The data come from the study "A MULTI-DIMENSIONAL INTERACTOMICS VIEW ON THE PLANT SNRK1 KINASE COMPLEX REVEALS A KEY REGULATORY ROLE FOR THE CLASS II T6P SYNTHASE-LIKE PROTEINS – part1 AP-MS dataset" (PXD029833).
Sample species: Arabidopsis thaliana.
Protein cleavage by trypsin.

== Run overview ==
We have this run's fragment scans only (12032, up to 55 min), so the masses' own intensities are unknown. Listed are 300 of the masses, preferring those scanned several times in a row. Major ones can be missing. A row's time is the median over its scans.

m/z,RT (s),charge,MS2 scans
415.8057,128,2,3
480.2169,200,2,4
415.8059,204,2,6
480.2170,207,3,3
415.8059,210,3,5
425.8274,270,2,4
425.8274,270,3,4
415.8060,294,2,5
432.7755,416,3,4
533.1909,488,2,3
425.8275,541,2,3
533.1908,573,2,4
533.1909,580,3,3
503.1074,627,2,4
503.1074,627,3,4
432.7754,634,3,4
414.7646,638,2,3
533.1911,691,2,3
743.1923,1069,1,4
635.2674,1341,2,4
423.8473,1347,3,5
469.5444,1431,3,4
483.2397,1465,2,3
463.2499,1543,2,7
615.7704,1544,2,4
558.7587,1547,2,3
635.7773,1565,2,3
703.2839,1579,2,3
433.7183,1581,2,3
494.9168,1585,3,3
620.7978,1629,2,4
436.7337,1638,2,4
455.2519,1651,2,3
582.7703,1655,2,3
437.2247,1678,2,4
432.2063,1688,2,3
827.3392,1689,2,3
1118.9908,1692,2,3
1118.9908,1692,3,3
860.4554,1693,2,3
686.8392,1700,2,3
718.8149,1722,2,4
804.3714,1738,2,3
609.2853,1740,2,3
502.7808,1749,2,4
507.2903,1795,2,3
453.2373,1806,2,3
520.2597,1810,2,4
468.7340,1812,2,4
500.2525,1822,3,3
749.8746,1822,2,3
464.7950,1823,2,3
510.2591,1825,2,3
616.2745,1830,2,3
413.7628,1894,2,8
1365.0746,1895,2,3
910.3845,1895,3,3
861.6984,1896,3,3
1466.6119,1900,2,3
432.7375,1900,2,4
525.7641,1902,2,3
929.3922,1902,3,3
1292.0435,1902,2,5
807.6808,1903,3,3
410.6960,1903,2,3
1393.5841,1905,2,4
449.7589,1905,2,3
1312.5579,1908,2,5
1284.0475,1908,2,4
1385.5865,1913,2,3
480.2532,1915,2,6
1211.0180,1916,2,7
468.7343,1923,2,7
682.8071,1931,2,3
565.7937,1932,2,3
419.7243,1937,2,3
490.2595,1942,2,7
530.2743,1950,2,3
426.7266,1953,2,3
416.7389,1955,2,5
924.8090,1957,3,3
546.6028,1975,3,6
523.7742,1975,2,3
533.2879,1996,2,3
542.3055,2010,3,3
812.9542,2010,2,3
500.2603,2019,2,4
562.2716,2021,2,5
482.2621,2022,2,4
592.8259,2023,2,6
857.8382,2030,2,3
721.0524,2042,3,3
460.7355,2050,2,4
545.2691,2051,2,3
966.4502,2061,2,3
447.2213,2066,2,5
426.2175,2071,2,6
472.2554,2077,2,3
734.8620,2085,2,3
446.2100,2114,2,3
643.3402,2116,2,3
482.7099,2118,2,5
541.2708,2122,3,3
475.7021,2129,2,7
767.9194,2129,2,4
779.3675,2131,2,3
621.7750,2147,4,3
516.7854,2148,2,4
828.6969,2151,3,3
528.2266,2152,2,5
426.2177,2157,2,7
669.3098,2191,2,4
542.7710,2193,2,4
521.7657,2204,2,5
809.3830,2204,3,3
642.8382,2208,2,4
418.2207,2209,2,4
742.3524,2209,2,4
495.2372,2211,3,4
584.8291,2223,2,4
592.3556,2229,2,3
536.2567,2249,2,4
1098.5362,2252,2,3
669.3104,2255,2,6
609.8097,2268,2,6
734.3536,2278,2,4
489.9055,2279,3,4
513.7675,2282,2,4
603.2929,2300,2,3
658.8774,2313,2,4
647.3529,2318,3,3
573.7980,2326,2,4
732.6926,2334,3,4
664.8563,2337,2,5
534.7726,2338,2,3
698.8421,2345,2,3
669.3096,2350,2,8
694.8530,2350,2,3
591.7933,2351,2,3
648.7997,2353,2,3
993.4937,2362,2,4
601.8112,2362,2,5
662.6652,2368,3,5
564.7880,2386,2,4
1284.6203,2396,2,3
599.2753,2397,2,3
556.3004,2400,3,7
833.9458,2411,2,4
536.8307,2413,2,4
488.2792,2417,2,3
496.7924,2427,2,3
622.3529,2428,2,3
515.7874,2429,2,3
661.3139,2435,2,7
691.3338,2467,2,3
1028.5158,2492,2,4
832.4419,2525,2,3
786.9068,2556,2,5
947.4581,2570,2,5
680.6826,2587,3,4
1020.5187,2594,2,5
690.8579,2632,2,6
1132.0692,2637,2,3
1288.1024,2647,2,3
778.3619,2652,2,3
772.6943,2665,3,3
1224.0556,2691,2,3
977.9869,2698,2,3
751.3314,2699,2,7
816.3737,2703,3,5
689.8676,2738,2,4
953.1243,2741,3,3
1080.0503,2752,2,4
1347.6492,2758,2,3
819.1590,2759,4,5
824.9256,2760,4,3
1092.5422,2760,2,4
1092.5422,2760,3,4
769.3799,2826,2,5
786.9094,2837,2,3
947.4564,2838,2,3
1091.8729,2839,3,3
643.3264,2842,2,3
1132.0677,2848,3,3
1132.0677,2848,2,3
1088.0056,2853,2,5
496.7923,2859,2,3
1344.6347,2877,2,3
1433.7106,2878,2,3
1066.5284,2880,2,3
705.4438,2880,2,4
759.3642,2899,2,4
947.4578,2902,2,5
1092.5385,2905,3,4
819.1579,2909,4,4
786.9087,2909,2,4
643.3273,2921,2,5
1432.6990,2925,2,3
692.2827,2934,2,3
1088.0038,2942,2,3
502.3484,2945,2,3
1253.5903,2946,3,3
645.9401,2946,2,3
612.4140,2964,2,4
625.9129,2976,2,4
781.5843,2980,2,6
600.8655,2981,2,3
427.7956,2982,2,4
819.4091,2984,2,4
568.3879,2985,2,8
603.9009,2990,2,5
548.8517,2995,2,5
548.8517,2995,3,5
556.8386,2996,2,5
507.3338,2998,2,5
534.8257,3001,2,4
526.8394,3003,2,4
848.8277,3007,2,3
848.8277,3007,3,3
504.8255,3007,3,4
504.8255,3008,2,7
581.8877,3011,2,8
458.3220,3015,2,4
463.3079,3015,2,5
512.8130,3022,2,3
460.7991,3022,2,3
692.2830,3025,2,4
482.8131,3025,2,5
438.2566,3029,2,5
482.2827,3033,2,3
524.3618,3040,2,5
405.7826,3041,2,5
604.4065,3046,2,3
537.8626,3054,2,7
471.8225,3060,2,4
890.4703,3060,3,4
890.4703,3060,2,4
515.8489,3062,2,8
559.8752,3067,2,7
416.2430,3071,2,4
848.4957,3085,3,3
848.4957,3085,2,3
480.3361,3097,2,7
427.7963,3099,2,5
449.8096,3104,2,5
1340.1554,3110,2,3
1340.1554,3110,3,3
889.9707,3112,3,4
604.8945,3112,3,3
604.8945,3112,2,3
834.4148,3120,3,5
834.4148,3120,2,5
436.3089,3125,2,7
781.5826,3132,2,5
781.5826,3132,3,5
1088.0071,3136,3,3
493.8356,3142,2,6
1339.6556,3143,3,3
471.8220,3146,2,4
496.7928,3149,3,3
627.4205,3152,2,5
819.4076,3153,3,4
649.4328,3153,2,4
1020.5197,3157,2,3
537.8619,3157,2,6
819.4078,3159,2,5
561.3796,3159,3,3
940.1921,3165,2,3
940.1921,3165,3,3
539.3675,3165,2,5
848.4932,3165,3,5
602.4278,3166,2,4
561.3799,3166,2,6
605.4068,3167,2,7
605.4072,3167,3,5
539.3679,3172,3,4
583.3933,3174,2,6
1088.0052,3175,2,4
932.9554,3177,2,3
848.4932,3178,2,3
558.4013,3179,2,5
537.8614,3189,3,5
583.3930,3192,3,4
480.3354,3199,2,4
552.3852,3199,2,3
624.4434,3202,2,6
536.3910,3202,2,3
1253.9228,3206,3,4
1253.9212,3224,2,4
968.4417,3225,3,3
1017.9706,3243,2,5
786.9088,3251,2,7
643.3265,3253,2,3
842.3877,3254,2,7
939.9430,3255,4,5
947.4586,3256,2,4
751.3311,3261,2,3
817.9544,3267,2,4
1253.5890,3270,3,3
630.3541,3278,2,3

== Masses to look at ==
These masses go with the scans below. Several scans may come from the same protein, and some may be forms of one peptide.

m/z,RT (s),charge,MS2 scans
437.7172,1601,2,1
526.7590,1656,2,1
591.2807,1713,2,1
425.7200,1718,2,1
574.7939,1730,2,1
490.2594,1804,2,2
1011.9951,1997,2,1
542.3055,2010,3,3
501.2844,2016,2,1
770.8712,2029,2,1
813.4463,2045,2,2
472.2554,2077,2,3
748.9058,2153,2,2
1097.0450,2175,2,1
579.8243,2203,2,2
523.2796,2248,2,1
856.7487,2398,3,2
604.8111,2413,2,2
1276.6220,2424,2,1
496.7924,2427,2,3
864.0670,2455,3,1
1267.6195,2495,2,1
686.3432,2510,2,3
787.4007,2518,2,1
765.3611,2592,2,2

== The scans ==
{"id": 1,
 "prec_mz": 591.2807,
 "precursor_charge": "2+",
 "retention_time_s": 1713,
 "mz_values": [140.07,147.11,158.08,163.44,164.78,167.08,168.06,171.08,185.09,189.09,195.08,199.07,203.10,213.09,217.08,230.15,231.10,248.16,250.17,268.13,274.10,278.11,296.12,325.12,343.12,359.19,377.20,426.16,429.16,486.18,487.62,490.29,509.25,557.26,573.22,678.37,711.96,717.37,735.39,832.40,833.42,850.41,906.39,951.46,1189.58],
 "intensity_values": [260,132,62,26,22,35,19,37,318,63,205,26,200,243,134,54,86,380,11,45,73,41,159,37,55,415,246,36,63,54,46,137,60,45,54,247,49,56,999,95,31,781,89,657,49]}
Hits:
- ETTDGSTIETK 0.99
From: Alpha,alpha-trehalose-phosphate synthase [UDP-forming] 5 (TPS5, O23617)
Peak assignments: 147.11 is y1, 248.16 is y2, 377.20 is y3, 490.29 is y4, 678.37 is y6, 735.39 is y7, 850.41 is y8, 951.46 is y9, 231.10 is b2, 230.15 is y2-H2O, 359.19 is y3-H2O, 717.37 is y7-H2O, 832.40 is y8-H2O, 213.09 is b2-H2O, 429.16 is b4-H2O, 486.18 is b5-H2O, 573.22 is b6-H2O, 203.10 is a2, 171.08 is internal ST-H2O, 189.09 is internal ST, 199.07 is internal TD-H2O, 217.08 is internal TD, 274.10 is internal TDG

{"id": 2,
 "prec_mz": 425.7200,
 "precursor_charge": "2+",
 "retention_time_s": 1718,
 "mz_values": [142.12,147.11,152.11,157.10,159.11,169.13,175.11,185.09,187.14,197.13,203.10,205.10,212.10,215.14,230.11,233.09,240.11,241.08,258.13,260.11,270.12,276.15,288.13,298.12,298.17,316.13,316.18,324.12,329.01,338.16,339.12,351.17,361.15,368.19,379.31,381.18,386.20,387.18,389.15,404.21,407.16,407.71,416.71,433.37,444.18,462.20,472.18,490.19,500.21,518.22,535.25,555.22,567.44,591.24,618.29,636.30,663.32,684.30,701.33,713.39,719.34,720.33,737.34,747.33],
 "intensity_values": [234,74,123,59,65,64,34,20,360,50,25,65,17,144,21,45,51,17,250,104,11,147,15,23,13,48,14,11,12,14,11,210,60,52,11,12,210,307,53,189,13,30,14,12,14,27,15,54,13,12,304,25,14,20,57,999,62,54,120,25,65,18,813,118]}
Hits:
- LTTMQEK 0.99
From: Alpha,alpha-trehalose-phosphate synthase [UDP-forming] 5 (TPS5, O23617)
Peak assignments: 147.11 is y1, 276.15 is y2, 404.21 is y3, 535.25 is y4, 636.30 is y5, 737.34 is y6, 215.14 is b2, 316.18 is b3, 386.20 is y3-H2O, 387.18 is y3-NH3, 618.29 is y5-H2O, 719.34 is y6-H2O, 720.33 is y6-NH3, 197.13 is b2-H2O, 298.17 is b3-H2O, 187.14 is a2, 416.71 is precursor-H2O 2+, 185.09 is internal TT-H2O, 203.10 is internal TT, 205.10 is internal TM-CO, 233.09 is internal TM, 260.11 is internal MQ, 361.15 is internal TMQ, 389.15 is internal MQE, 462.20 is internal TTMQ, 490.19 is internal TMQE

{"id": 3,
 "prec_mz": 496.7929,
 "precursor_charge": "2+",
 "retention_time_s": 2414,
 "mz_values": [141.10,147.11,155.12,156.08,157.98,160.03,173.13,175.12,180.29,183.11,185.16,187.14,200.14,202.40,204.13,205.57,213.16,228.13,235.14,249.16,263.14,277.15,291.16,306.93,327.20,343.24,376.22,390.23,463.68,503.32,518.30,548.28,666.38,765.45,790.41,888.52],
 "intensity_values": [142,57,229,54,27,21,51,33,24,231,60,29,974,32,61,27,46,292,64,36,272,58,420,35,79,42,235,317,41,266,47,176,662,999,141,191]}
Hits:
- NIVYLVSGK 0.99
From: Alpha,alpha-trehalose-phosphate synthase [UDP-forming] 5 (TPS5, O23617)
Peak assignments: 147.11 is y1, 204.13 is y2, 291.16 is y3, 390.23 is y4, 503.32 is y5, 666.38 is y6, 765.45 is y7, 228.13 is b2, 327.20 is b3, 200.14 is a2, 185.16 is internal IV-CO, 213.16 is internal IV, 235.14 is internal VY-CO, 249.16 is internal YL-CO, 263.14 is internal VY, 277.15 is internal YL, 376.22 is internal IVY

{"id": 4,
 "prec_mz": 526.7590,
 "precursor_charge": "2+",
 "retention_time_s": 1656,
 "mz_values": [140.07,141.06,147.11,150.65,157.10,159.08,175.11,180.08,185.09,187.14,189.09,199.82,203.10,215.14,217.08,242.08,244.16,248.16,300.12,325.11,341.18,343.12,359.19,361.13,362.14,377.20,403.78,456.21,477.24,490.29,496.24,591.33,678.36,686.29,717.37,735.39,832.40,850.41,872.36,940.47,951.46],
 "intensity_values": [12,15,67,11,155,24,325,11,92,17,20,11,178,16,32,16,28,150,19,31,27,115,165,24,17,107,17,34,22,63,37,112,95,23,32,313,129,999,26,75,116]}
Relative to scan 1, the neutral mass is about 129.04 Da lighter. The peaks in common include scan 1's y1, y2, y3, y4, y6, y7, y8 and y9.
Hits:
- TTDGSTIETK 0.99
From: Alpha,alpha-trehalose-phosphate synthase [UDP-forming] 5 (TPS5, O23617)
Peak assignments: 147.11 is y1, 248.16 is y2, 377.20 is y3, 490.29 is y4, 591.33 is y5, 678.36 is y6, 735.39 is y7, 850.41 is y8, 951.46 is y9, 203.10 is b2, 359.19 is y3-H2O, 717.37 is y7-H2O, 832.40 is y8-H2O, 185.09 is b2-H2O, 300.12 is b3-H2O, 175.11 is a2, 187.14 is internal TI-CO, 189.09 is internal ST, 215.14 is internal TI, 217.08 is internal TD, 361.13 is internal TDGS

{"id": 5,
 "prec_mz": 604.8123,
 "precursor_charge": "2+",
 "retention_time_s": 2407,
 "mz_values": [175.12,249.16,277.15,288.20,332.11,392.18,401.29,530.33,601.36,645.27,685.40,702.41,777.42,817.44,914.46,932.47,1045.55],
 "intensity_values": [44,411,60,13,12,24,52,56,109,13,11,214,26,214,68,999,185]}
Hits:
- YLDDTAEIIR 0.99
From: Alpha,alpha-trehalose-phosphate synthase [UDP-forming] 5 (TPS5, O23617)
Peak assignments: 175.12 is y1, 288.20 is y2, 401.29 is y3, 530.33 is y4, 601.36 is y5, 702.41 is y6, 817.44 is y7, 932.47 is y8, 1045.55 is y9, 277.15 is b2, 392.18 is b3, 914.46 is y8-H2O, 249.16 is a2, 332.11 is internal DDT

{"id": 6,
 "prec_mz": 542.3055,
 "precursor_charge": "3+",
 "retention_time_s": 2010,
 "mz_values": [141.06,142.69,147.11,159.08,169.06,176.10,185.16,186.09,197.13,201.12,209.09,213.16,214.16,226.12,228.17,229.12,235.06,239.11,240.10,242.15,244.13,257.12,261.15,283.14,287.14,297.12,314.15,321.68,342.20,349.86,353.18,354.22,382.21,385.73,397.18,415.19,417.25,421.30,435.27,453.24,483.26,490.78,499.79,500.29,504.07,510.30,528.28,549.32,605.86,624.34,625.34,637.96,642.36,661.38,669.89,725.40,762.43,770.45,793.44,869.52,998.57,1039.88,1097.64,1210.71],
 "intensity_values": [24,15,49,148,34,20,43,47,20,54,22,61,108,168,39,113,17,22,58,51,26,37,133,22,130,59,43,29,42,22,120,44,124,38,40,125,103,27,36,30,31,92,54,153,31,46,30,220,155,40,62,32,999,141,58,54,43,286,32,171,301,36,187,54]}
Hits:
- TGQQLVEVKPQGVNK 0.99
From: Alpha,alpha-trehalose-phosphate synthase [UDP-forming] 5 (TPS5, O23617)
Peak assignments: 147.11 is y1, 261.15 is y2, 417.25 is y4, 642.36 is y6, 321.68 is y6 2+, 770.45 is y7, 385.73 is y7 2+, 869.52 is y8, 435.27 is y8 2+, 998.57 is y9, 499.79 is y9 2+, 1097.64 is y10, 549.32 is y10 2+, 1210.71 is y11, 605.86 is y11 2+, 669.89 is y12 2+, 762.43 is y14 2+, 159.08 is b2, 287.14 is b3, 415.19 is b4, 528.28 is b5, 244.13 is y2-NH3, 625.34 is y6-NH3, 490.78 is y9-H2O 2+, 661.38 is y12-NH3 2+, 725.40 is y13-NH3 2+, 141.06 is b2-H2O, 397.18 is b4-H2O, 624.34 is b12-H2O 2+, 500.29 is a5, 185.16 is internal LV-CO, 186.09 is internal GQ, 201.12 is internal VE-CO, 213.16 is internal LV, 214.16 is internal QL-CO, 226.12 is internal PQ, 228.17 is internal VK, 229.12 is internal VE, 242.15 is internal QL, 257.12 is internal QQ, 283.14 is internal PQG, 314.15 is internal GQQ, 342.20 is internal LVE, 354.22 is internal KPQ, 382.21 is internal PQGV

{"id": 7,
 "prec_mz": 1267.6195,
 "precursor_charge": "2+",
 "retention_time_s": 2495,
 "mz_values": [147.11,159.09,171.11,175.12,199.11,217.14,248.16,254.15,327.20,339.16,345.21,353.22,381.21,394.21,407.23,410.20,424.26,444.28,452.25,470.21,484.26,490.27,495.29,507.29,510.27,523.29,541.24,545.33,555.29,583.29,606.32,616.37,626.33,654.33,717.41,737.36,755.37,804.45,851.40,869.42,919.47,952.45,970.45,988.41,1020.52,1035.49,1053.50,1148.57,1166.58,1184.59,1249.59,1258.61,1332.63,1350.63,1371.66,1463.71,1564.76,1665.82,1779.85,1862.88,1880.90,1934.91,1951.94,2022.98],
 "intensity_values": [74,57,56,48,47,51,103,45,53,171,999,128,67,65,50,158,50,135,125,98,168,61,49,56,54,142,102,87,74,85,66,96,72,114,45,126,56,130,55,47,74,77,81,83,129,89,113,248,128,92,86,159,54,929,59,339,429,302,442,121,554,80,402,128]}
Hits:
- MLD(-18.01)GLAATNTTISDQTDSTATVPTK 0.85
- something else 0.15
From: Alpha,alpha-trehalose-phosphate synthase [UDP-forming] 5 (TPS5, O23617)
Peak assignments: 147.11 is y1, 248.16 is y2, 345.21 is y3, 444.28 is y4, 545.33 is y5, 616.37 is y6, 717.41 is y7, 804.45 is y8, 919.47 is y9, 1020.52 is y10, 1148.57 is y11, 1350.63 is y13, 1463.71 is y14, 1564.76 is y15, 1665.82 is y16, 1779.85 is y17, 1880.90 is y18, 1951.94 is y19, 2022.98 is y20, 583.29 is b6, 654.33 is b7, 755.37 is b8, 869.42 is b9, 1184.59 is b12, 327.20 is y3-H2O, 1332.63 is y13-H2O, 1862.88 is y18-H2O, 1934.91 is y19-NH3, 737.36 is b8-H2O, 851.40 is b9-H2O, 952.45 is b10-H2O, 1053.50 is b11-H2O, 1166.58 is b12-H2O, 217.14 is a2, 555.29 is a6, 626.33 is a7, 1258.61 is precursor-H2O 2+, 171.11 is internal GL, 199.11 is internal PT, 339.16 is internal D(-18.01)GLA, 381.21 is internal LD(-18.01)GL

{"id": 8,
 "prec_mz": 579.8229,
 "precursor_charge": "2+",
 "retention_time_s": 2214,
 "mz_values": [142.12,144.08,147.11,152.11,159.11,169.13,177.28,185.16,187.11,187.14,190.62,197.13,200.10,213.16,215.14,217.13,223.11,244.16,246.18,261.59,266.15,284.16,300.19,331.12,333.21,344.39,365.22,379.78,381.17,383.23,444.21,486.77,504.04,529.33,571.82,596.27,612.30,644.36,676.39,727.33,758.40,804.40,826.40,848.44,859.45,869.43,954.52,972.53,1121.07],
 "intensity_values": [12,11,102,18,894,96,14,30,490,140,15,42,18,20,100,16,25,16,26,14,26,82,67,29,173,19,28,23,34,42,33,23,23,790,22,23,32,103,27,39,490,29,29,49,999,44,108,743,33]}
Hits:
- SVLTNDPVSVK 0.99
From: Alpha,alpha-trehalose-phosphate synthase [UDP-forming] 5 (TPS5, O23617)
Peak assignments: 147.11 is y1, 246.18 is y2, 333.21 is y3, 529.33 is y5, 644.36 is y6, 758.40 is y7, 859.45 is y8, 972.53 is y9, 486.77 is y9 2+, 187.11 is b2, 300.19 is b3, 954.52 is y9-H2O, 383.23 is b4-H2O, 612.30 is b6-H2O, 159.11 is a2, 169.13 is internal PV-CO, 185.16 is internal VL-CO, 187.14 is internal LT-CO, 197.13 is internal PV, 213.16 is internal VL, 215.14 is internal LT, 266.15 is internal PVS-H2O, 284.16 is internal PVS, 444.21 is internal LTND

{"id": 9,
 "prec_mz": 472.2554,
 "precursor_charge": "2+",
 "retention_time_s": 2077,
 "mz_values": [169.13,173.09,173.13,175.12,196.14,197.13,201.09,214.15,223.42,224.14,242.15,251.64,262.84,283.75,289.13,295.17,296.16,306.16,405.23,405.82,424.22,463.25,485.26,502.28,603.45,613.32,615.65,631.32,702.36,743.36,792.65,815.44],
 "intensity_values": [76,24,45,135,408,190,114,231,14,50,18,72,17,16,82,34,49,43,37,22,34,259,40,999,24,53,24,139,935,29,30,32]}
Hits:
- QIAEPVMR 0.99
From: Alpha,alpha-trehalose-phosphate synthase [UDP-forming] 5 (TPS5, O23617)
Peak assignments: 175.12 is y1, 306.16 is y2, 405.23 is y3, 502.28 is y4, 251.64 is y4 2+, 631.32 is y5, 702.36 is y6, 815.44 is y7, 242.15 is b2, 289.13 is y2-NH3, 485.26 is y4-NH3, 613.32 is y5-H2O, 224.14 is b2-H2O, 295.17 is b3-H2O, 296.16 is b3-NH3, 424.22 is b4-H2O, 214.15 is a2, 463.25 is precursor-H2O 2+, 169.13 is internal PV-CO, 173.09 is internal AE-CO, 197.13 is internal PV, 201.09 is internal AE

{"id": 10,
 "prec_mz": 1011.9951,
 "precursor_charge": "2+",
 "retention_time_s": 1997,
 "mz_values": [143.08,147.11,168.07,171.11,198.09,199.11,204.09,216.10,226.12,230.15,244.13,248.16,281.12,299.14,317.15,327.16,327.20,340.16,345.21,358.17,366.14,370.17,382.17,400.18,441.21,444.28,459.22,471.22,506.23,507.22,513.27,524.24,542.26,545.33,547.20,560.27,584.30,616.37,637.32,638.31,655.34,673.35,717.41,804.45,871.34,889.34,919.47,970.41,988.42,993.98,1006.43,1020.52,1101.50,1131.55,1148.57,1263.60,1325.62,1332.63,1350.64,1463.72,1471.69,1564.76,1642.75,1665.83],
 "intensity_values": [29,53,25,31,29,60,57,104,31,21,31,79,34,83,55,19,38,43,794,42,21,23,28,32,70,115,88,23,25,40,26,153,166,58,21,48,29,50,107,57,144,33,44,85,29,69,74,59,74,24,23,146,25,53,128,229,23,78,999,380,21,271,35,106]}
Compared with scan 7, this peptide measures about 511.25 Da lighter. Shared peaks include scan 7's y7, y8, y9, y10, y11, y13, y14 and y15. Moved by the same mass: that scan's b7 to 143.08 (b2 here), b8 to 244.13 (b3 here), b9 to 358.17 (b4 here), b12 to 673.35 (b7 here).
Hits:
- AATNTTISDQTDSTATVPTK 0.99
From: Alpha,alpha-trehalose-phosphate synthase [UDP-forming] 5 (TPS5, O23617)
Peak assignments: 147.11 is y1, 248.16 is y2, 345.21 is y3, 444.28 is y4, 545.33 is y5, 616.37 is y6, 717.41 is y7, 804.45 is y8, 919.47 is y9, 1020.52 is y10, 1148.57 is y11, 1263.60 is y12, 1350.64 is y13, 1463.72 is y14, 1564.76 is y15, 143.08 is b2, 244.13 is b3, 358.17 is b4, 459.22 is b5, 560.27 is b6, 673.35 is b7, 230.15 is y2-H2O, 327.20 is y3-H2O, 1131.55 is y11-NH3, 1332.63 is y13-H2O, 226.12 is b3-H2O, 340.16 is b4-H2O, 441.21 is b5-H2O, 542.26 is b6-H2O, 655.34 is b7-H2O, 171.11 is internal PT-CO, 198.09 is internal TN-H2O, 199.11 is internal PT, 216.10 is internal TN, 299.14 is internal TNT-H2O, 317.15 is internal TNT

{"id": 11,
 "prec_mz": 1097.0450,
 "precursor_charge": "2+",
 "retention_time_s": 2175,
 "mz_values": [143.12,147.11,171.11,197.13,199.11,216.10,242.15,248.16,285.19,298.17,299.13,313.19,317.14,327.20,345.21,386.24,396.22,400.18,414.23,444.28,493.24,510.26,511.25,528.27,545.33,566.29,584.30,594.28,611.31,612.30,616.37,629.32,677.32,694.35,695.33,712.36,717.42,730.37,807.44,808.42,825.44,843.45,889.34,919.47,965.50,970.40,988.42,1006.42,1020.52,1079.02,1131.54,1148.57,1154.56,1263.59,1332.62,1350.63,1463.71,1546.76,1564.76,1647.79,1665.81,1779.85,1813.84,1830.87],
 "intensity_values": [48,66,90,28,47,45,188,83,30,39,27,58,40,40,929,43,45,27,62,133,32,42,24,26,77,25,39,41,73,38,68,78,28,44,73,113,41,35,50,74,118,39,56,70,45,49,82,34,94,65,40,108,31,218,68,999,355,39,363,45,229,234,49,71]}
Relative to scan 10, the neutral mass is about 170.10 Da heavier. Recurring here: scan 10's y7, y9, y10, y11, y12, y13, y14 and y15. Moved by the same mass: that scan's b2 to 313.19 (b4 here), b3 to 414.23 (b5 here), b4 to 528.27 (b6 here), b5 to 629.32 (b7 here), b6 to 730.37 (b8 here).
Hits:
- GLAATNTTISDQTDSTATVPTK 0.99
From: Alpha,alpha-trehalose-phosphate synthase [UDP-forming] 5 (TPS5, O23617)
Peak assignments: 147.11 is y1, 248.16 is y2, 345.21 is y3, 444.28 is y4, 545.33 is y5, 616.37 is y6, 717.42 is y7, 919.47 is y9, 1020.52 is y10, 1148.57 is y11, 1263.59 is y12, 1350.63 is y13, 1463.71 is y14, 1564.76 is y15, 1665.81 is y16, 1779.85 is y17, 171.11 is b2, 242.15 is b3, 313.19 is b4, 414.23 is b5, 528.27 is b6, 629.32 is b7, 730.37 is b8, 843.45 is b9, 327.20 is y3-H2O, 1131.54 is y11-NH3, 1332.62 is y13-H2O, 1546.76 is y15-H2O, 1647.79 is y16-H2O, 396.22 is b5-H2O, 510.26 is b6-H2O, 511.25 is b6-NH3, 611.31 is b7-H2O, 612.30 is b7-NH3, 712.36 is b8-H2O, 825.44 is b9-H2O, 1830.87 is b19-H2O, 143.12 is a2, 285.19 is a4, 386.24 is a5, 197.13 is internal VP, 199.11 is internal PT, 216.10 is internal TN, 298.17 is internal TVP, 299.13 is internal TNT-H2O, 317.14 is internal TNT

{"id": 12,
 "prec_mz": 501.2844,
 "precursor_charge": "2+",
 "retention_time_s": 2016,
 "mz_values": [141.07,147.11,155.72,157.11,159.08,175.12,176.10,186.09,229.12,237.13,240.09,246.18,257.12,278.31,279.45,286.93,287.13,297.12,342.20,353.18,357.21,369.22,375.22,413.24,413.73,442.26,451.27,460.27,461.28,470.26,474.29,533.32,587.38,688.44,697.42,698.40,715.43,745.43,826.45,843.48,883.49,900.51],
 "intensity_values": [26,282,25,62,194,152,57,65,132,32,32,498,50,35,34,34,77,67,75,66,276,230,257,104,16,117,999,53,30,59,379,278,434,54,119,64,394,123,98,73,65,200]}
Compared with scan 6, the neutral mass is about 623.34 Da lighter. The peaks in common include scan 6's b2, b3 and y1. Moved by the same mass: that scan's y8 to 246.18 (y2 here), y9 to 375.22 (y3 here), y10 to 474.29 (y4 here), y11 to 587.38 (y5 here).
Hits:
- TGQQLVEVK 0.99
From: Alpha,alpha-trehalose-phosphate synthase [UDP-forming] 5 (TPS5, O23617)
Peak assignments: 147.11 is y1, 246.18 is y2, 375.22 is y3, 474.29 is y4, 587.38 is y5, 715.43 is y6, 900.51 is y8, 159.08 is b2, 287.13 is b3, 357.21 is y3-H2O, 697.42 is y6-H2O, 698.40 is y6-NH3, 826.45 is y7-NH3, 413.24 is y7-H2O 2+, 413.73 is y7-NH3 2+, 883.49 is y8-NH3, 141.07 is b2-H2O, 186.09 is internal GQ, 229.12 is internal VE, 257.12 is internal QQ, 342.20 is internal LVE, 470.26 is internal QLVE

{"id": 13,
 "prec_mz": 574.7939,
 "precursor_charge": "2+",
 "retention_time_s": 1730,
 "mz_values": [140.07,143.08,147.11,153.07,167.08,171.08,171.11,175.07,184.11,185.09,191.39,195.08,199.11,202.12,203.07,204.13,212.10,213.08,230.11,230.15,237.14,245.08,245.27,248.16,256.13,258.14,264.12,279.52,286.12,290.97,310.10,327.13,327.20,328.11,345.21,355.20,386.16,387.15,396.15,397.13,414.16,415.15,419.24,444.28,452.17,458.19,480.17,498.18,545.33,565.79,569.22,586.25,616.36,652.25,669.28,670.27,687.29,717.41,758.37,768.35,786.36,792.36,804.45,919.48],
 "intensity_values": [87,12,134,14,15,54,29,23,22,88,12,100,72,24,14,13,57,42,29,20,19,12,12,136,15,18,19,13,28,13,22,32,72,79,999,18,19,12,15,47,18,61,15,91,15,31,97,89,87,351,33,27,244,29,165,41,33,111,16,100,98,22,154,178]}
Against scan 10, the neutral mass is about 874.40 Da lighter. The peaks in common include scan 10's y2, y3, y4, y5, y6, y7, y8 and y9.
Hits:
- QTDSTATVPTK 0.99
From: Alpha,alpha-trehalose-phosphate synthase [UDP-forming] 5 (TPS5, O23617)
Peak assignments: 147.11 is y1, 248.16 is y2, 345.21 is y3, 444.28 is y4, 545.33 is y5, 616.36 is y6, 717.41 is y7, 804.45 is y8, 919.48 is y9, 230.11 is b2, 230.15 is y2-H2O, 327.20 is y3-H2O, 212.10 is b2-H2O, 213.08 is b2-NH3, 327.13 is b3-H2O, 328.11 is b3-NH3, 414.16 is b4-H2O, 415.15 is b4-NH3, 586.25 is b6-H2O, 687.29 is b7-H2O, 786.36 is b8-H2O, 202.12 is a2, 565.79 is precursor-H2O 2+, 171.11 is internal PT-CO, 175.07 is internal DS-CO, 199.11 is internal PT, 203.07 is internal DS

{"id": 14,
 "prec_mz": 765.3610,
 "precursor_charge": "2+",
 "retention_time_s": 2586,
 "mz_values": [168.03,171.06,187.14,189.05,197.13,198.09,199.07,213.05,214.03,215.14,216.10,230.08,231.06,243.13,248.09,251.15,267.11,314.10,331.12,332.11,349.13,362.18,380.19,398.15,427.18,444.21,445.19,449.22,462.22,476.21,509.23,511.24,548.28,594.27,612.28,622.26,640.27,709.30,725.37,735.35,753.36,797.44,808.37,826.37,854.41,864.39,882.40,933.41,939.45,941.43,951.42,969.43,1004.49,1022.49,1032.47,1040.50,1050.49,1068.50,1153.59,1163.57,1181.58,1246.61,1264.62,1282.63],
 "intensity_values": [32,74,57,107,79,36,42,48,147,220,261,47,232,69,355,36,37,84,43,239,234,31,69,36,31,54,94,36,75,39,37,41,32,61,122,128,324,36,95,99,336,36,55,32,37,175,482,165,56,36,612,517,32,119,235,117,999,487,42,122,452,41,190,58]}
Hits:
- ELMEHLESVLTND 0.98
From: Alpha,alpha-trehalose-phosphate synthase [UDP-forming] 5 (TPS5, O23617)
Peak assignments: 248.09 is y2, 349.13 is y3, 462.22 is y4, 243.13 is b2, 640.27 is b5, 753.36 is b6, 882.40 is b7, 969.43 is b8, 1068.50 is b9, 1181.58 is b10, 1282.63 is b11, 230.08 is y2-H2O, 231.06 is y2-NH3, 331.12 is y3-H2O, 332.11 is y3-NH3, 444.21 is y4-H2O, 445.19 is y4-NH3, 622.26 is b5-H2O, 735.35 is b6-H2O, 864.39 is b7-H2O, 951.42 is b8-H2O, 476.21 is b8-H2O 2+, 1050.49 is b9-H2O, 1163.57 is b10-H2O, 1264.62 is b11-H2O, 215.14 is a2, 612.28 is a5, 725.37 is a6, 854.41 is a7, 941.43 is a8, 1040.50 is a9, 1153.59 is a10, 198.09 is internal TN-H2O, 216.10 is internal TN, 251.15 is internal HL, 267.11 is internal EH, 362.18 is internal EHL-H2O, 380.19 is internal EHL, 398.15 is internal MEH, 509.23 is internal EHLE, 511.24 is internal LMEH

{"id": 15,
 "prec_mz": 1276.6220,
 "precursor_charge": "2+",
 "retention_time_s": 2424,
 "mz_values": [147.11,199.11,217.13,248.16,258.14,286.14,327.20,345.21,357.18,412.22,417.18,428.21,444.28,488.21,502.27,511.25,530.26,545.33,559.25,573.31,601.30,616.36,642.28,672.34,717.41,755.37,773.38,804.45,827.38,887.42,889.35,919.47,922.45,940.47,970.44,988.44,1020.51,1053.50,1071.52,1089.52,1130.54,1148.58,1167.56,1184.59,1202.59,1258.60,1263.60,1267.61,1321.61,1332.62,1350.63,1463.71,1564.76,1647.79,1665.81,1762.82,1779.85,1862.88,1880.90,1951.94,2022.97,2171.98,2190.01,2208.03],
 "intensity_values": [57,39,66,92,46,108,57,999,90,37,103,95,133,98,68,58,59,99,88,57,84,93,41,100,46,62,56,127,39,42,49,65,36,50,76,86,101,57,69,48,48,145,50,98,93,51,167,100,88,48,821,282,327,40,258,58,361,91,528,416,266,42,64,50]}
Compared with scan 7, the neutral mass is about 18.01 Da heavier. Recurring here: that scan's y13, y14, y15, y16, y17, y18, y19 and y20. Shifted by that mass: scan 7's b6 to 601.30, b7 to 672.34, b8 to 773.38, b9 to 887.42.
Hits:
- MLDGLAATNTTISDQTDSTATVPTK 0.99
From: Alpha,alpha-trehalose-phosphate synthase [UDP-forming] 5 (TPS5, O23617)
Peak assignments: 147.11 is y1, 248.16 is y2, 345.21 is y3, 444.28 is y4, 545.33 is y5, 616.36 is y6, 717.41 is y7, 804.45 is y8, 919.47 is y9, 1020.51 is y10, 1148.58 is y11, 1263.60 is y12, 1350.63 is y13, 1463.71 is y14, 1564.76 is y15, 1665.81 is y16, 1779.85 is y17, 1880.90 is y18, 1951.94 is y19, 2022.97 is y20, 417.18 is b4, 530.26 is b5, 601.30 is b6, 672.34 is b7, 773.38 is b8, 887.42 is b9, 1089.52 is b11, 2208.03 is b22, 327.20 is y3-H2O, 1332.62 is y13-H2O, 1647.79 is y16-H2O, 1762.82 is y17-NH3, 1862.88 is y18-H2O, 755.37 is b8-H2O, 1071.52 is b11-H2O, 1184.59 is b12-H2O, 2190.01 is b22-H2O, 217.13 is a2, 502.27 is a5, 573.31 is a6, 1267.61 is precursor-H2O 2+, 199.11 is internal PT, 286.14 is internal LDG, 357.18 is internal DGLA

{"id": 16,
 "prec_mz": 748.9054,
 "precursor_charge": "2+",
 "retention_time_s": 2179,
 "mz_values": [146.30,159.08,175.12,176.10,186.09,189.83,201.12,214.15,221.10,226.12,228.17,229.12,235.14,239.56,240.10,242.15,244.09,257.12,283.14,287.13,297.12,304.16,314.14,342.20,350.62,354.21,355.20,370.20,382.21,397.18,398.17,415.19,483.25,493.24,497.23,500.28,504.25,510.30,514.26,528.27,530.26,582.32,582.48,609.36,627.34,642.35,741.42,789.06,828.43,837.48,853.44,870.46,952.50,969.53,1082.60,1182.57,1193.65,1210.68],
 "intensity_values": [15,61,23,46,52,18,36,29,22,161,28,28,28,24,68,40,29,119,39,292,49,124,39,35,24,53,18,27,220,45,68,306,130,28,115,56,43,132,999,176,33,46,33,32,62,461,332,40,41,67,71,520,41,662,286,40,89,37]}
Against scan 6, this peptide measures about 128.10 Da lighter. Shared peaks include scan 6's b2, b3, b4 and b5. Moved by the same mass: that scan's y6 to 514.26 (y5 here), y7 to 642.35 (y6 here), y8 to 741.42 (y7 here), y9 to 870.46 (y8 here), y10 to 969.53 (y9 here).
Hits:
- TGQQLVEVKPQGVN 0.99
From: Alpha,alpha-trehalose-phosphate synthase [UDP-forming] 5 (TPS5, O23617)
Peak assignments: 514.26 is y5, 642.35 is y6, 741.42 is y7, 870.46 is y8, 969.53 is y9, 1082.60 is y10, 1210.68 is y11, 159.08 is b2, 287.13 is b3, 415.19 is b4, 528.27 is b5, 627.34 is b6, 497.23 is y5-NH3, 853.44 is y8-NH3, 952.50 is y9-NH3, 1193.65 is y11-NH3, 397.18 is b4-H2O, 398.17 is b4-NH3, 500.28 is a5, 186.09 is internal GQ, 201.12 is internal VE-CO, 214.15 is internal QL-CO, 226.12 is internal PQ, 228.17 is internal VK, 229.12 is internal VE, 242.15 is internal QL, 257.12 is internal QQ, 283.14 is internal PQG, 314.14 is internal GQQ, 342.20 is internal LVE, 354.21 is internal KPQ, 370.20 is internal QQL, 382.21 is internal PQGV

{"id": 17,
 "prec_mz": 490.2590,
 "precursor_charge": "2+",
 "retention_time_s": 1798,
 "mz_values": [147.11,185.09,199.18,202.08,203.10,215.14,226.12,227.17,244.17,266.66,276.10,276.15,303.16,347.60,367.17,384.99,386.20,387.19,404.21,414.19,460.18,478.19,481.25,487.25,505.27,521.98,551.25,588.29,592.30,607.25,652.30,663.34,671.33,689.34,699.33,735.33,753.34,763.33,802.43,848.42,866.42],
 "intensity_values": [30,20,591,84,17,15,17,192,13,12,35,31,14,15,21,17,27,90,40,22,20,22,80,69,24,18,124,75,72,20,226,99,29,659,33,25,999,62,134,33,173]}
Relative to scan 2, the neutral mass is about 129.08 Da heavier. The peaks in common include scan 2's y1, y2 and y3. Shifted by that mass: scan 2's y6 to 866.42 (y7 here).
Hits:
- LLTTM(+15.99)QEK 0.99
From: Alpha,alpha-trehalose-phosphate synthase [UDP-forming] 5 (TPS5, O23617)
Peak assignments: 147.11 is y1, 276.15 is y2, 404.21 is y3, 551.25 is y4, 652.30 is y5, 753.34 is y6, 866.42 is y7, 227.17 is b2, 386.20 is y3-H2O, 387.19 is y3-NH3, 487.25 is y4-CH4SO, 588.29 is y5-CH4SO, 689.34 is y6-CH4SO, 735.33 is y6-H2O, 802.43 is y7-CH4SO, 848.42 is y7-H2O, 199.18 is a2, 481.25 is precursor-H2O 2+, 215.14 is internal LT, 276.10 is internal M(+15.99)Q, 478.19 is internal TTM(+15.99)Q

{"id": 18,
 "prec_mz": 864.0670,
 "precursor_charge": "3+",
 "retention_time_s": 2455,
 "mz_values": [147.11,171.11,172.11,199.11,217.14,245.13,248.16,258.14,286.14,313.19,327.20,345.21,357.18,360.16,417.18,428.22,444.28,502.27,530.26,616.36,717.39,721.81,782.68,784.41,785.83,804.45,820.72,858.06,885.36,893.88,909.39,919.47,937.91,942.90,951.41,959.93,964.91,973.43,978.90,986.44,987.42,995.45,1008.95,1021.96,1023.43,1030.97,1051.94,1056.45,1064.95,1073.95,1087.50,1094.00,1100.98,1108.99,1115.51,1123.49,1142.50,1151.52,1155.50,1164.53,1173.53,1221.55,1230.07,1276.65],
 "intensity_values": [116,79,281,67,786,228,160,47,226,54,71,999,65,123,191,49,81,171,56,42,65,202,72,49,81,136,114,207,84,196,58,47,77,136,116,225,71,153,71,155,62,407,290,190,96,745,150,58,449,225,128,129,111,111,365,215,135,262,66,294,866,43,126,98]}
Against scan 15, this peptide measures about 37.95 Da heavier. Recurring here: scan 15's b5, y1, y2, y3, y4, y6, y8 and y9.
Hits:
- MLDGLAATNTTISDQTDSTATVPTK and a calcium ion in place of two protons (+37.947 Da), position not fixed by the fragments 0.90
From: Alpha,alpha-trehalose-phosphate synthase [UDP-forming] 5 (TPS5, O23617)
Peak assignments: 147.11 is y1, 248.16 is y2, 345.21 is y3, 444.28 is y4, 616.36 is y6, 804.45 is y8, 919.47 is y9, 959.93 is y18 2+, 995.45 is y19 2+, 1030.97 is y20 2+, 1087.50 is y21 2+, 1173.53 is y23 2+, 1230.07 is y24 2+, 245.13 is b2, 360.16 is b3, 417.18 is b4, 530.26 is b5, 327.20 is y3-H2O, 951.41 is y18-NH3 2+, 986.44 is y19-H2O 2+, 1021.96 is y20-H2O 2+, 1164.53 is y23-H2O 2+, 1221.55 is y24-NH3 2+, 217.14 is a2, 502.27 is a5, 858.06 is precursor-H2O 3+, 171.11 is internal GL, 199.11 is internal PT, 286.14 is internal LDG, 357.18 is internal DGLA

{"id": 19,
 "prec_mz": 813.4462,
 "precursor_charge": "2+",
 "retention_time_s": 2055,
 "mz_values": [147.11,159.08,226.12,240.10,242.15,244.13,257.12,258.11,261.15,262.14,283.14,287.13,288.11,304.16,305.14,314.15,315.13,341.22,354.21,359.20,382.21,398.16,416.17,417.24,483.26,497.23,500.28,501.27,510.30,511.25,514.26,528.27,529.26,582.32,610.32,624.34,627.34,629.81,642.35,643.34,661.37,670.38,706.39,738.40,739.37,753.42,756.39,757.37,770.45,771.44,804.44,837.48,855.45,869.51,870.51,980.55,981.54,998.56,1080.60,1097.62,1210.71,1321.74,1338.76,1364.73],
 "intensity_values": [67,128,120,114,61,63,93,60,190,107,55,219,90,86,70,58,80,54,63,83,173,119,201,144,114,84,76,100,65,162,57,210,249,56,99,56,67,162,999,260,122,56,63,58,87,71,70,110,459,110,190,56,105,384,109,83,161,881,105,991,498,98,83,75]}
Hits:
- TGQQ(+0.98)LVEVKPQGVNK 0.50
- TGQ(+0.98)QLVEVKPQGVNK 0.45
The doubt is over which residue is modified.
From: Alpha,alpha-trehalose-phosphate synthase [UDP-forming] 5 (TPS5, O23617)
Peak assignments (best match): 147.11 is y1, 261.15 is y2, 417.24 is y4, 642.35 is y6, 770.45 is y7, 869.51 is y8, 998.56 is y9, 1097.62 is y10, 1210.71 is y11, 670.38 is y12 2+, 159.08 is b2, 287.13 is b3, 416.17 is b4, 529.26 is b5, 757.37 is b7, 244.13 is y2-NH3, 528.27 is y5-NH3, 753.42 is y7-NH3, 980.55 is y9-H2O, 981.54 is y9-NH3, 1080.60 is y10-NH3, 1321.74 is y12-H2O, 661.37 is y12-H2O 2+, 398.16 is b4-H2O, 511.25 is b5-H2O, 610.32 is b6-H2O, 501.27 is a5, 804.44 is precursor-H2O 2+, 226.12 is internal PQ, 258.11 is internal QQ(+0.98), 283.14 is internal PQG, 315.13 is internal GQQ(+0.98), 354.21 is internal KPQ, 382.21 is internal PQGV

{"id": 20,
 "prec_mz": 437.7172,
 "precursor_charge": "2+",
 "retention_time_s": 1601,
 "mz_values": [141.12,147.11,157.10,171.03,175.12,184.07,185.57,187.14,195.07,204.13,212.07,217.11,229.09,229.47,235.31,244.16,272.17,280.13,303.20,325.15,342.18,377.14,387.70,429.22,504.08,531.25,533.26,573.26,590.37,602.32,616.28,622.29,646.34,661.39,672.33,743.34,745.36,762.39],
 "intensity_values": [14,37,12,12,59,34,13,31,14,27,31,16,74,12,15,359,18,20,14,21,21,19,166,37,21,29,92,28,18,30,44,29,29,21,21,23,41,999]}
Hits:
- NNLSSDPK 0.95
From: Alpha,alpha-trehalose-phosphate synthase [UDP-forming] 5 (TPS5, O23617)
Peak assignments: 147.11 is y1, 244.16 is y2, 533.26 is y5, 646.34 is y6, 229.09 is b2, 342.18 is b3, 212.07 is b2-NH3, 325.15 is b3-NH3

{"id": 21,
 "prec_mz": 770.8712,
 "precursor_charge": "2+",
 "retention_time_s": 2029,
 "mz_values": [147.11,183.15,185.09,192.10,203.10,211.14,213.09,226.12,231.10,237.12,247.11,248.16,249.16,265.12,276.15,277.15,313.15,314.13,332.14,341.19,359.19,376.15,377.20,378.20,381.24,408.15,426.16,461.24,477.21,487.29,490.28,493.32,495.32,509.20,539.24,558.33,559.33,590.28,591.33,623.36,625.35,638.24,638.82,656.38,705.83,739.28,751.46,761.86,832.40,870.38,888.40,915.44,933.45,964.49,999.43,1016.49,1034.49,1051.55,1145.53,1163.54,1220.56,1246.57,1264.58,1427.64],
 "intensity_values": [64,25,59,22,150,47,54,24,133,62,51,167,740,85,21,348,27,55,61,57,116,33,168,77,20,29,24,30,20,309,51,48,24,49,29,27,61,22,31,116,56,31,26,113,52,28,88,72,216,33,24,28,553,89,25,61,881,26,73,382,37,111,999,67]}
Relative to scan 1, the neutral mass is about 359.18 Da heavier. Shared peaks include scan 1's y1, y2, y3 and y4.
Hits:
- LYTETTD(-18.01)GSTIETK 0.85
- something else 0.15
From: Alpha,alpha-trehalose-phosphate synthase [UDP-forming] 5 (TPS5, O23617)
Peak assignments: 147.11 is y1, 248.16 is y2, 377.20 is y3, 490.28 is y4, 591.33 is y5, 832.40 is y8, 933.45 is y9, 1034.49 is y10, 1163.54 is y11, 1264.58 is y12, 1427.64 is y13, 277.15 is b2, 378.20 is b3, 359.19 is y3-H2O, 915.44 is y9-H2O, 1016.49 is y10-H2O, 1145.53 is y11-H2O, 1246.57 is y12-H2O, 590.28 is b5-H2O, 249.16 is a2, 761.86 is precursor-H2O 2+, 185.09 is internal TT-H2O, 203.10 is internal TT, 213.09 is internal TE-H2O, 231.10 is internal TE, 237.12 is internal YT-CO, 247.11 is internal YT-H2O, 265.12 is internal YT, 314.13 is internal TET-H2O, 332.14 is internal TET

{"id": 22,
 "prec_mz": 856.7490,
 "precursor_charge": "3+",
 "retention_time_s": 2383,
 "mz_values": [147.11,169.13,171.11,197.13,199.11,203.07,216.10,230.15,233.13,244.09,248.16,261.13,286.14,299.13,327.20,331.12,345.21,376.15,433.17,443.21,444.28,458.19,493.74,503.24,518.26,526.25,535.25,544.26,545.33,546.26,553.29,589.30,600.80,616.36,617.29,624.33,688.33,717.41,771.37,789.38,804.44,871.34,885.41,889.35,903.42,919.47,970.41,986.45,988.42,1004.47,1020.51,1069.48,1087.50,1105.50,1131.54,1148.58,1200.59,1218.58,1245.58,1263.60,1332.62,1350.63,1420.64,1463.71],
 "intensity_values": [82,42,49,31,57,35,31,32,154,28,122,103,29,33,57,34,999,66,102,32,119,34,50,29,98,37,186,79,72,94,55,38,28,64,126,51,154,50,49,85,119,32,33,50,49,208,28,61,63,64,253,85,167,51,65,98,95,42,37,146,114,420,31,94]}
Relative to scan 15, the neutral mass is about 16.00 Da heavier. Recurring here: scan 15's y7, y8, y9, y10, y11, y12, y13 and y14. Shifted by that mass: scan 15's b4 to 433.17, b5 to 546.26, b6 to 617.29, b7 to 688.33, b8 to 789.38.
Hits:
- M(+15.99)LDGLAATNTTISDQTDSTATVPTK 0.99
From: Alpha,alpha-trehalose-phosphate synthase [UDP-forming] 5 (TPS5, O23617)
Peak assignments: 147.11 is y1, 248.16 is y2, 345.21 is y3, 444.28 is y4, 545.33 is y5, 616.36 is y6, 717.41 is y7, 804.44 is y8, 919.47 is y9, 1020.51 is y10, 1148.58 is y11, 1263.60 is y12, 1350.63 is y13, 1463.71 is y14, 261.13 is b2, 376.15 is b3, 433.17 is b4, 546.26 is b5, 617.29 is b6, 688.33 is b7, 789.38 is b8, 903.42 is b9, 1004.47 is b10, 1105.50 is b11, 230.15 is y2-H2O, 327.20 is y3-H2O, 1131.54 is y11-NH3, 1332.62 is y13-H2O, 197.13 is b2-CH4SO, 553.29 is b6-CH4SO, 624.33 is b7-CH4SO, 885.41 is b9-H2O, 986.45 is b10-H2O, 1087.50 is b11-H2O, 1200.59 is b12-H2O, 233.13 is a2, 518.26 is a5, 589.30 is a6, 171.11 is internal GL, 199.11 is internal PT, 203.07 is internal SD, 216.10 is internal TN, 244.09 is internal DQ, 286.14 is internal LDG, 331.12 is internal SDQ

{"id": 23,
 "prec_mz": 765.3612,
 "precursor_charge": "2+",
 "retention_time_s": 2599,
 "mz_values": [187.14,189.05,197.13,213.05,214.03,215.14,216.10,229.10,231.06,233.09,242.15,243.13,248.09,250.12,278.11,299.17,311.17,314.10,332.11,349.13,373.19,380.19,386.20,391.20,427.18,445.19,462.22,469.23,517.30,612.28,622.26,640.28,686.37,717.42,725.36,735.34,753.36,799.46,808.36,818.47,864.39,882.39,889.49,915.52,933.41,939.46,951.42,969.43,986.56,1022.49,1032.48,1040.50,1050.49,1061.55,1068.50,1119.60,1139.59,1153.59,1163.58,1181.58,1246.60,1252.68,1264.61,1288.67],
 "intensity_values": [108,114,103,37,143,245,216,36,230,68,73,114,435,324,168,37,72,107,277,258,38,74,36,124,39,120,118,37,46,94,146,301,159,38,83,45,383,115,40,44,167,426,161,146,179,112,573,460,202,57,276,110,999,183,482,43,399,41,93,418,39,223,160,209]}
Same precursor as scan 14 and at about the same time. The peaks in common include that scan's b6, b7, b8, b9, b10, y2, y3 and y4.
Hits:
- ELMEHLESVLTND 0.99
From: Alpha,alpha-trehalose-phosphate synthase [UDP-forming] 5 (TPS5, O23617)
Peak assignments: 248.09 is y2, 349.13 is y3, 462.22 is y4, 243.13 is b2, 640.28 is b5, 753.36 is b6, 882.39 is b7, 969.43 is b8, 1068.50 is b9, 1181.58 is b10, 231.06 is y2-NH3, 332.11 is y3-NH3, 445.19 is y4-NH3, 622.26 is b5-H2O, 735.34 is b6-H2O, 864.39 is b7-H2O, 951.42 is b8-H2O, 1050.49 is b9-H2O, 1163.58 is b10-H2O, 1264.61 is b11-H2O, 215.14 is a2, 612.28 is a5, 725.36 is a6, 1040.50 is a9, 216.10 is internal TN, 380.19 is internal EHL

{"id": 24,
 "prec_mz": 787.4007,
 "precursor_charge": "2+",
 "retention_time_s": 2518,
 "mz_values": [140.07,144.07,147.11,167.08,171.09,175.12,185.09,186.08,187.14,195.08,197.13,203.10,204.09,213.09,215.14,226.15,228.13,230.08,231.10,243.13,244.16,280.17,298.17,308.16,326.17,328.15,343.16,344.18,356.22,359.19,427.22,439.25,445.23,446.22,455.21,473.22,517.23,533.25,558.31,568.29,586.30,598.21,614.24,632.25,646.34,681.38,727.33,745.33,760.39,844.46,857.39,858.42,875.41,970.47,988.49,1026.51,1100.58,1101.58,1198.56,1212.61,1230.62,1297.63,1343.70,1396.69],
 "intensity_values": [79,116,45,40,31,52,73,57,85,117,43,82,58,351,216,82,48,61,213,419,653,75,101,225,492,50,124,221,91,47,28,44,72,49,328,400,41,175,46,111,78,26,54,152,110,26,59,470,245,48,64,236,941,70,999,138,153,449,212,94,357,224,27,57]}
Compared with scan 20, this peptide measures about 699.37 Da heavier. Recurring here: scan 20's y1, y2, y5 and y6.
Hits:
- ETIEILN(+0.98)NLSSDPK 0.98
From: Alpha,alpha-trehalose-phosphate synthase [UDP-forming] 5 (TPS5, O23617)
Peak assignments: 147.11 is y1, 244.16 is y2, 359.19 is y3, 446.22 is y4, 533.25 is y5, 646.34 is y6, 760.39 is y7, 875.41 is y8, 988.49 is y9, 1101.58 is y10, 1230.62 is y11, 1343.70 is y12, 231.10 is b2, 344.18 is b3, 473.22 is b4, 586.30 is b5, 226.15 is y2-H2O, 857.39 is y8-H2O, 1212.61 is y11-H2O, 213.09 is b2-H2O, 326.17 is b3-H2O, 455.21 is b4-H2O, 568.29 is b5-H2O, 681.38 is b6-H2O, 203.10 is a2, 445.23 is a4, 558.31 is a5, 187.14 is internal TI-CO, 215.14 is internal TI, 228.13 is internal NL, 230.08 is internal N(+0.98)N, 243.13 is internal IE, 343.16 is internal LN(+0.98)N, 356.22 is internal IEI

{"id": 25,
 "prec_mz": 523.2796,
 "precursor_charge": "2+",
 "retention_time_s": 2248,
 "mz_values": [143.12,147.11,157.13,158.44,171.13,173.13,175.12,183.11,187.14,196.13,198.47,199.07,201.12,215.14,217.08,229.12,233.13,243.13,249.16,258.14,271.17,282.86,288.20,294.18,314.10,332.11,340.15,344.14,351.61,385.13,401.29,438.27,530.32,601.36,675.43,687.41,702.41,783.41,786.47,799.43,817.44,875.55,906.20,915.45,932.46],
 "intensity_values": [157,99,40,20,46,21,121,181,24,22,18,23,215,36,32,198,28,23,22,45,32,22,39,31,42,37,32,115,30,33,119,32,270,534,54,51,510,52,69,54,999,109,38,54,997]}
Relative to scan 5, this peptide measures about 163.07 Da lighter. The peaks in common include that scan's y1, y2, y3, y4, y5, y6, y7 and y8. Shifted by that mass: that scan's b3 to 229.12 (b2 here).
Hits:
- LDDTAEIIR 0.99
From: Alpha,alpha-trehalose-phosphate synthase [UDP-forming] 5 (TPS5, O23617)
Peak assignments: 175.12 is y1, 288.20 is y2, 401.29 is y3, 530.32 is y4, 601.36 is y5, 702.41 is y6, 817.44 is y7, 932.46 is y8, 229.12 is b2, 344.14 is b3, 271.17 is y2-NH3, 799.43 is y7-H2O, 201.12 is a2, 199.07 is internal DT-H2O, 215.14 is internal EI-CO, 217.08 is internal DT, 243.13 is internal EI, 314.10 is internal DDT-H2O, 332.11 is internal DDT

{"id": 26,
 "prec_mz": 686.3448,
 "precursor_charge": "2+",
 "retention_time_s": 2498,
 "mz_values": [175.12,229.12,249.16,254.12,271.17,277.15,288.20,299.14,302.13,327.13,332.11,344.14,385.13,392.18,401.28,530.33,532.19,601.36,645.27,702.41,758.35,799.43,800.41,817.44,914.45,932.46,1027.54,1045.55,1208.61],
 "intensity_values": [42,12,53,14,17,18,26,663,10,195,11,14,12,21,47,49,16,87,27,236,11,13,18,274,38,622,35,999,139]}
Relative to scan 5, this peptide measures about 163.06 Da heavier. The peaks in common include that scan's y2, y3, y4, y5, y6, y7, y8 and y9.
Hits:
- YYLDDTAEIIR 0.99
From: Alpha,alpha-trehalose-phosphate synthase [UDP-forming] 5 (TPS5, O23617)
Peak assignments: 175.12 is y1, 288.20 is y2, 401.28 is y3, 530.33 is y4, 601.36 is y5, 702.41 is y6, 817.44 is y7, 932.46 is y8, 1045.55 is y9, 1208.61 is y10, 327.13 is b2, 271.17 is y2-NH3, 799.43 is y7-H2O, 800.41 is y7-NH3, 914.45 is y8-H2O, 1027.54 is y9-H2O, 299.14 is a2, 229.12 is internal LD, 249.16 is internal YL-CO, 277.15 is internal YL, 302.13 is internal TAE, 332.11 is internal DDT, 344.14 is internal LDD, 392.18 is internal YLD

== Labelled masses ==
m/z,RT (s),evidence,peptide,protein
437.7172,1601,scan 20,NNLSSDPK,TPS5
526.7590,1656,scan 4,TTDGSTIETK,TPS5
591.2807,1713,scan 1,ETTDGSTIETK,TPS5
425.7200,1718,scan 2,LTTMQEK,TPS5
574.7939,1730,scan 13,QTDSTATVPTK,TPS5
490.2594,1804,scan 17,LLTTM(+15.99)QEK,TPS5
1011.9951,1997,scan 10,AATNTTISDQTDSTATVPTK,TPS5
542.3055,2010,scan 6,TGQQLVEVKPQGVNK,TPS5
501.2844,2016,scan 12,TGQQLVEVK,TPS5
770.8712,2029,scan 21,LYTETTD(-18.01)GSTIETK,TPS5
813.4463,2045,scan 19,TGQQ(+0.98)LVEVKPQGVNK (site uncertain),TPS5
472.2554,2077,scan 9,QIAEPVMR,TPS5
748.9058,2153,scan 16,TGQQLVEVKPQGVN,TPS5
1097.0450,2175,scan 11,GLAATNTTISDQTDSTATVPTK,TPS5
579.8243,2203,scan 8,SVLTNDPVSVK,TPS5
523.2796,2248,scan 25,LDDTAEIIR,TPS5
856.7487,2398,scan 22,M(+15.99)LDGLAATNTTISDQTDSTATVPTK,TPS5
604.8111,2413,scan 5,YLDDTAEIIR,TPS5
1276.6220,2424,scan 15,MLDGLAATNTTISDQTDSTATVPTK,TPS5
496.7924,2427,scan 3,NIVYLVSGK,TPS5
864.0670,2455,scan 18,MLDGLAATNTTISDQTDSTATVPTK with a calcium ion in place of two protons (+37.947 Da); the site is not settled,TPS5
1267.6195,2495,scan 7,MLD(-18.01)GLAATNTTISDQTDSTATVPTK,TPS5
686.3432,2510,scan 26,YYLDDTAEIIR,TPS5
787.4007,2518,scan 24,ETIEILN(+0.98)NLSSDPK,TPS5
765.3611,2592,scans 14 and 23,ELMEHLESVLTND,TPS5

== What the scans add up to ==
- Scans 1, 2, 3, 4, 5, 6, 7, 8, 9, 10, 11, 12, 13, 14, 15, 16, 17, 18, 19, 20, 21, 22, 23, 24, 25 and 26: 21 peptides of Alpha,alpha-trehalose-phosphate synthase [UDP-forming] 5 (TPS5, O23617). These scans cover residues 615-637, 683-704, 726-758, 765-772 and 824-859 of its 862 residues.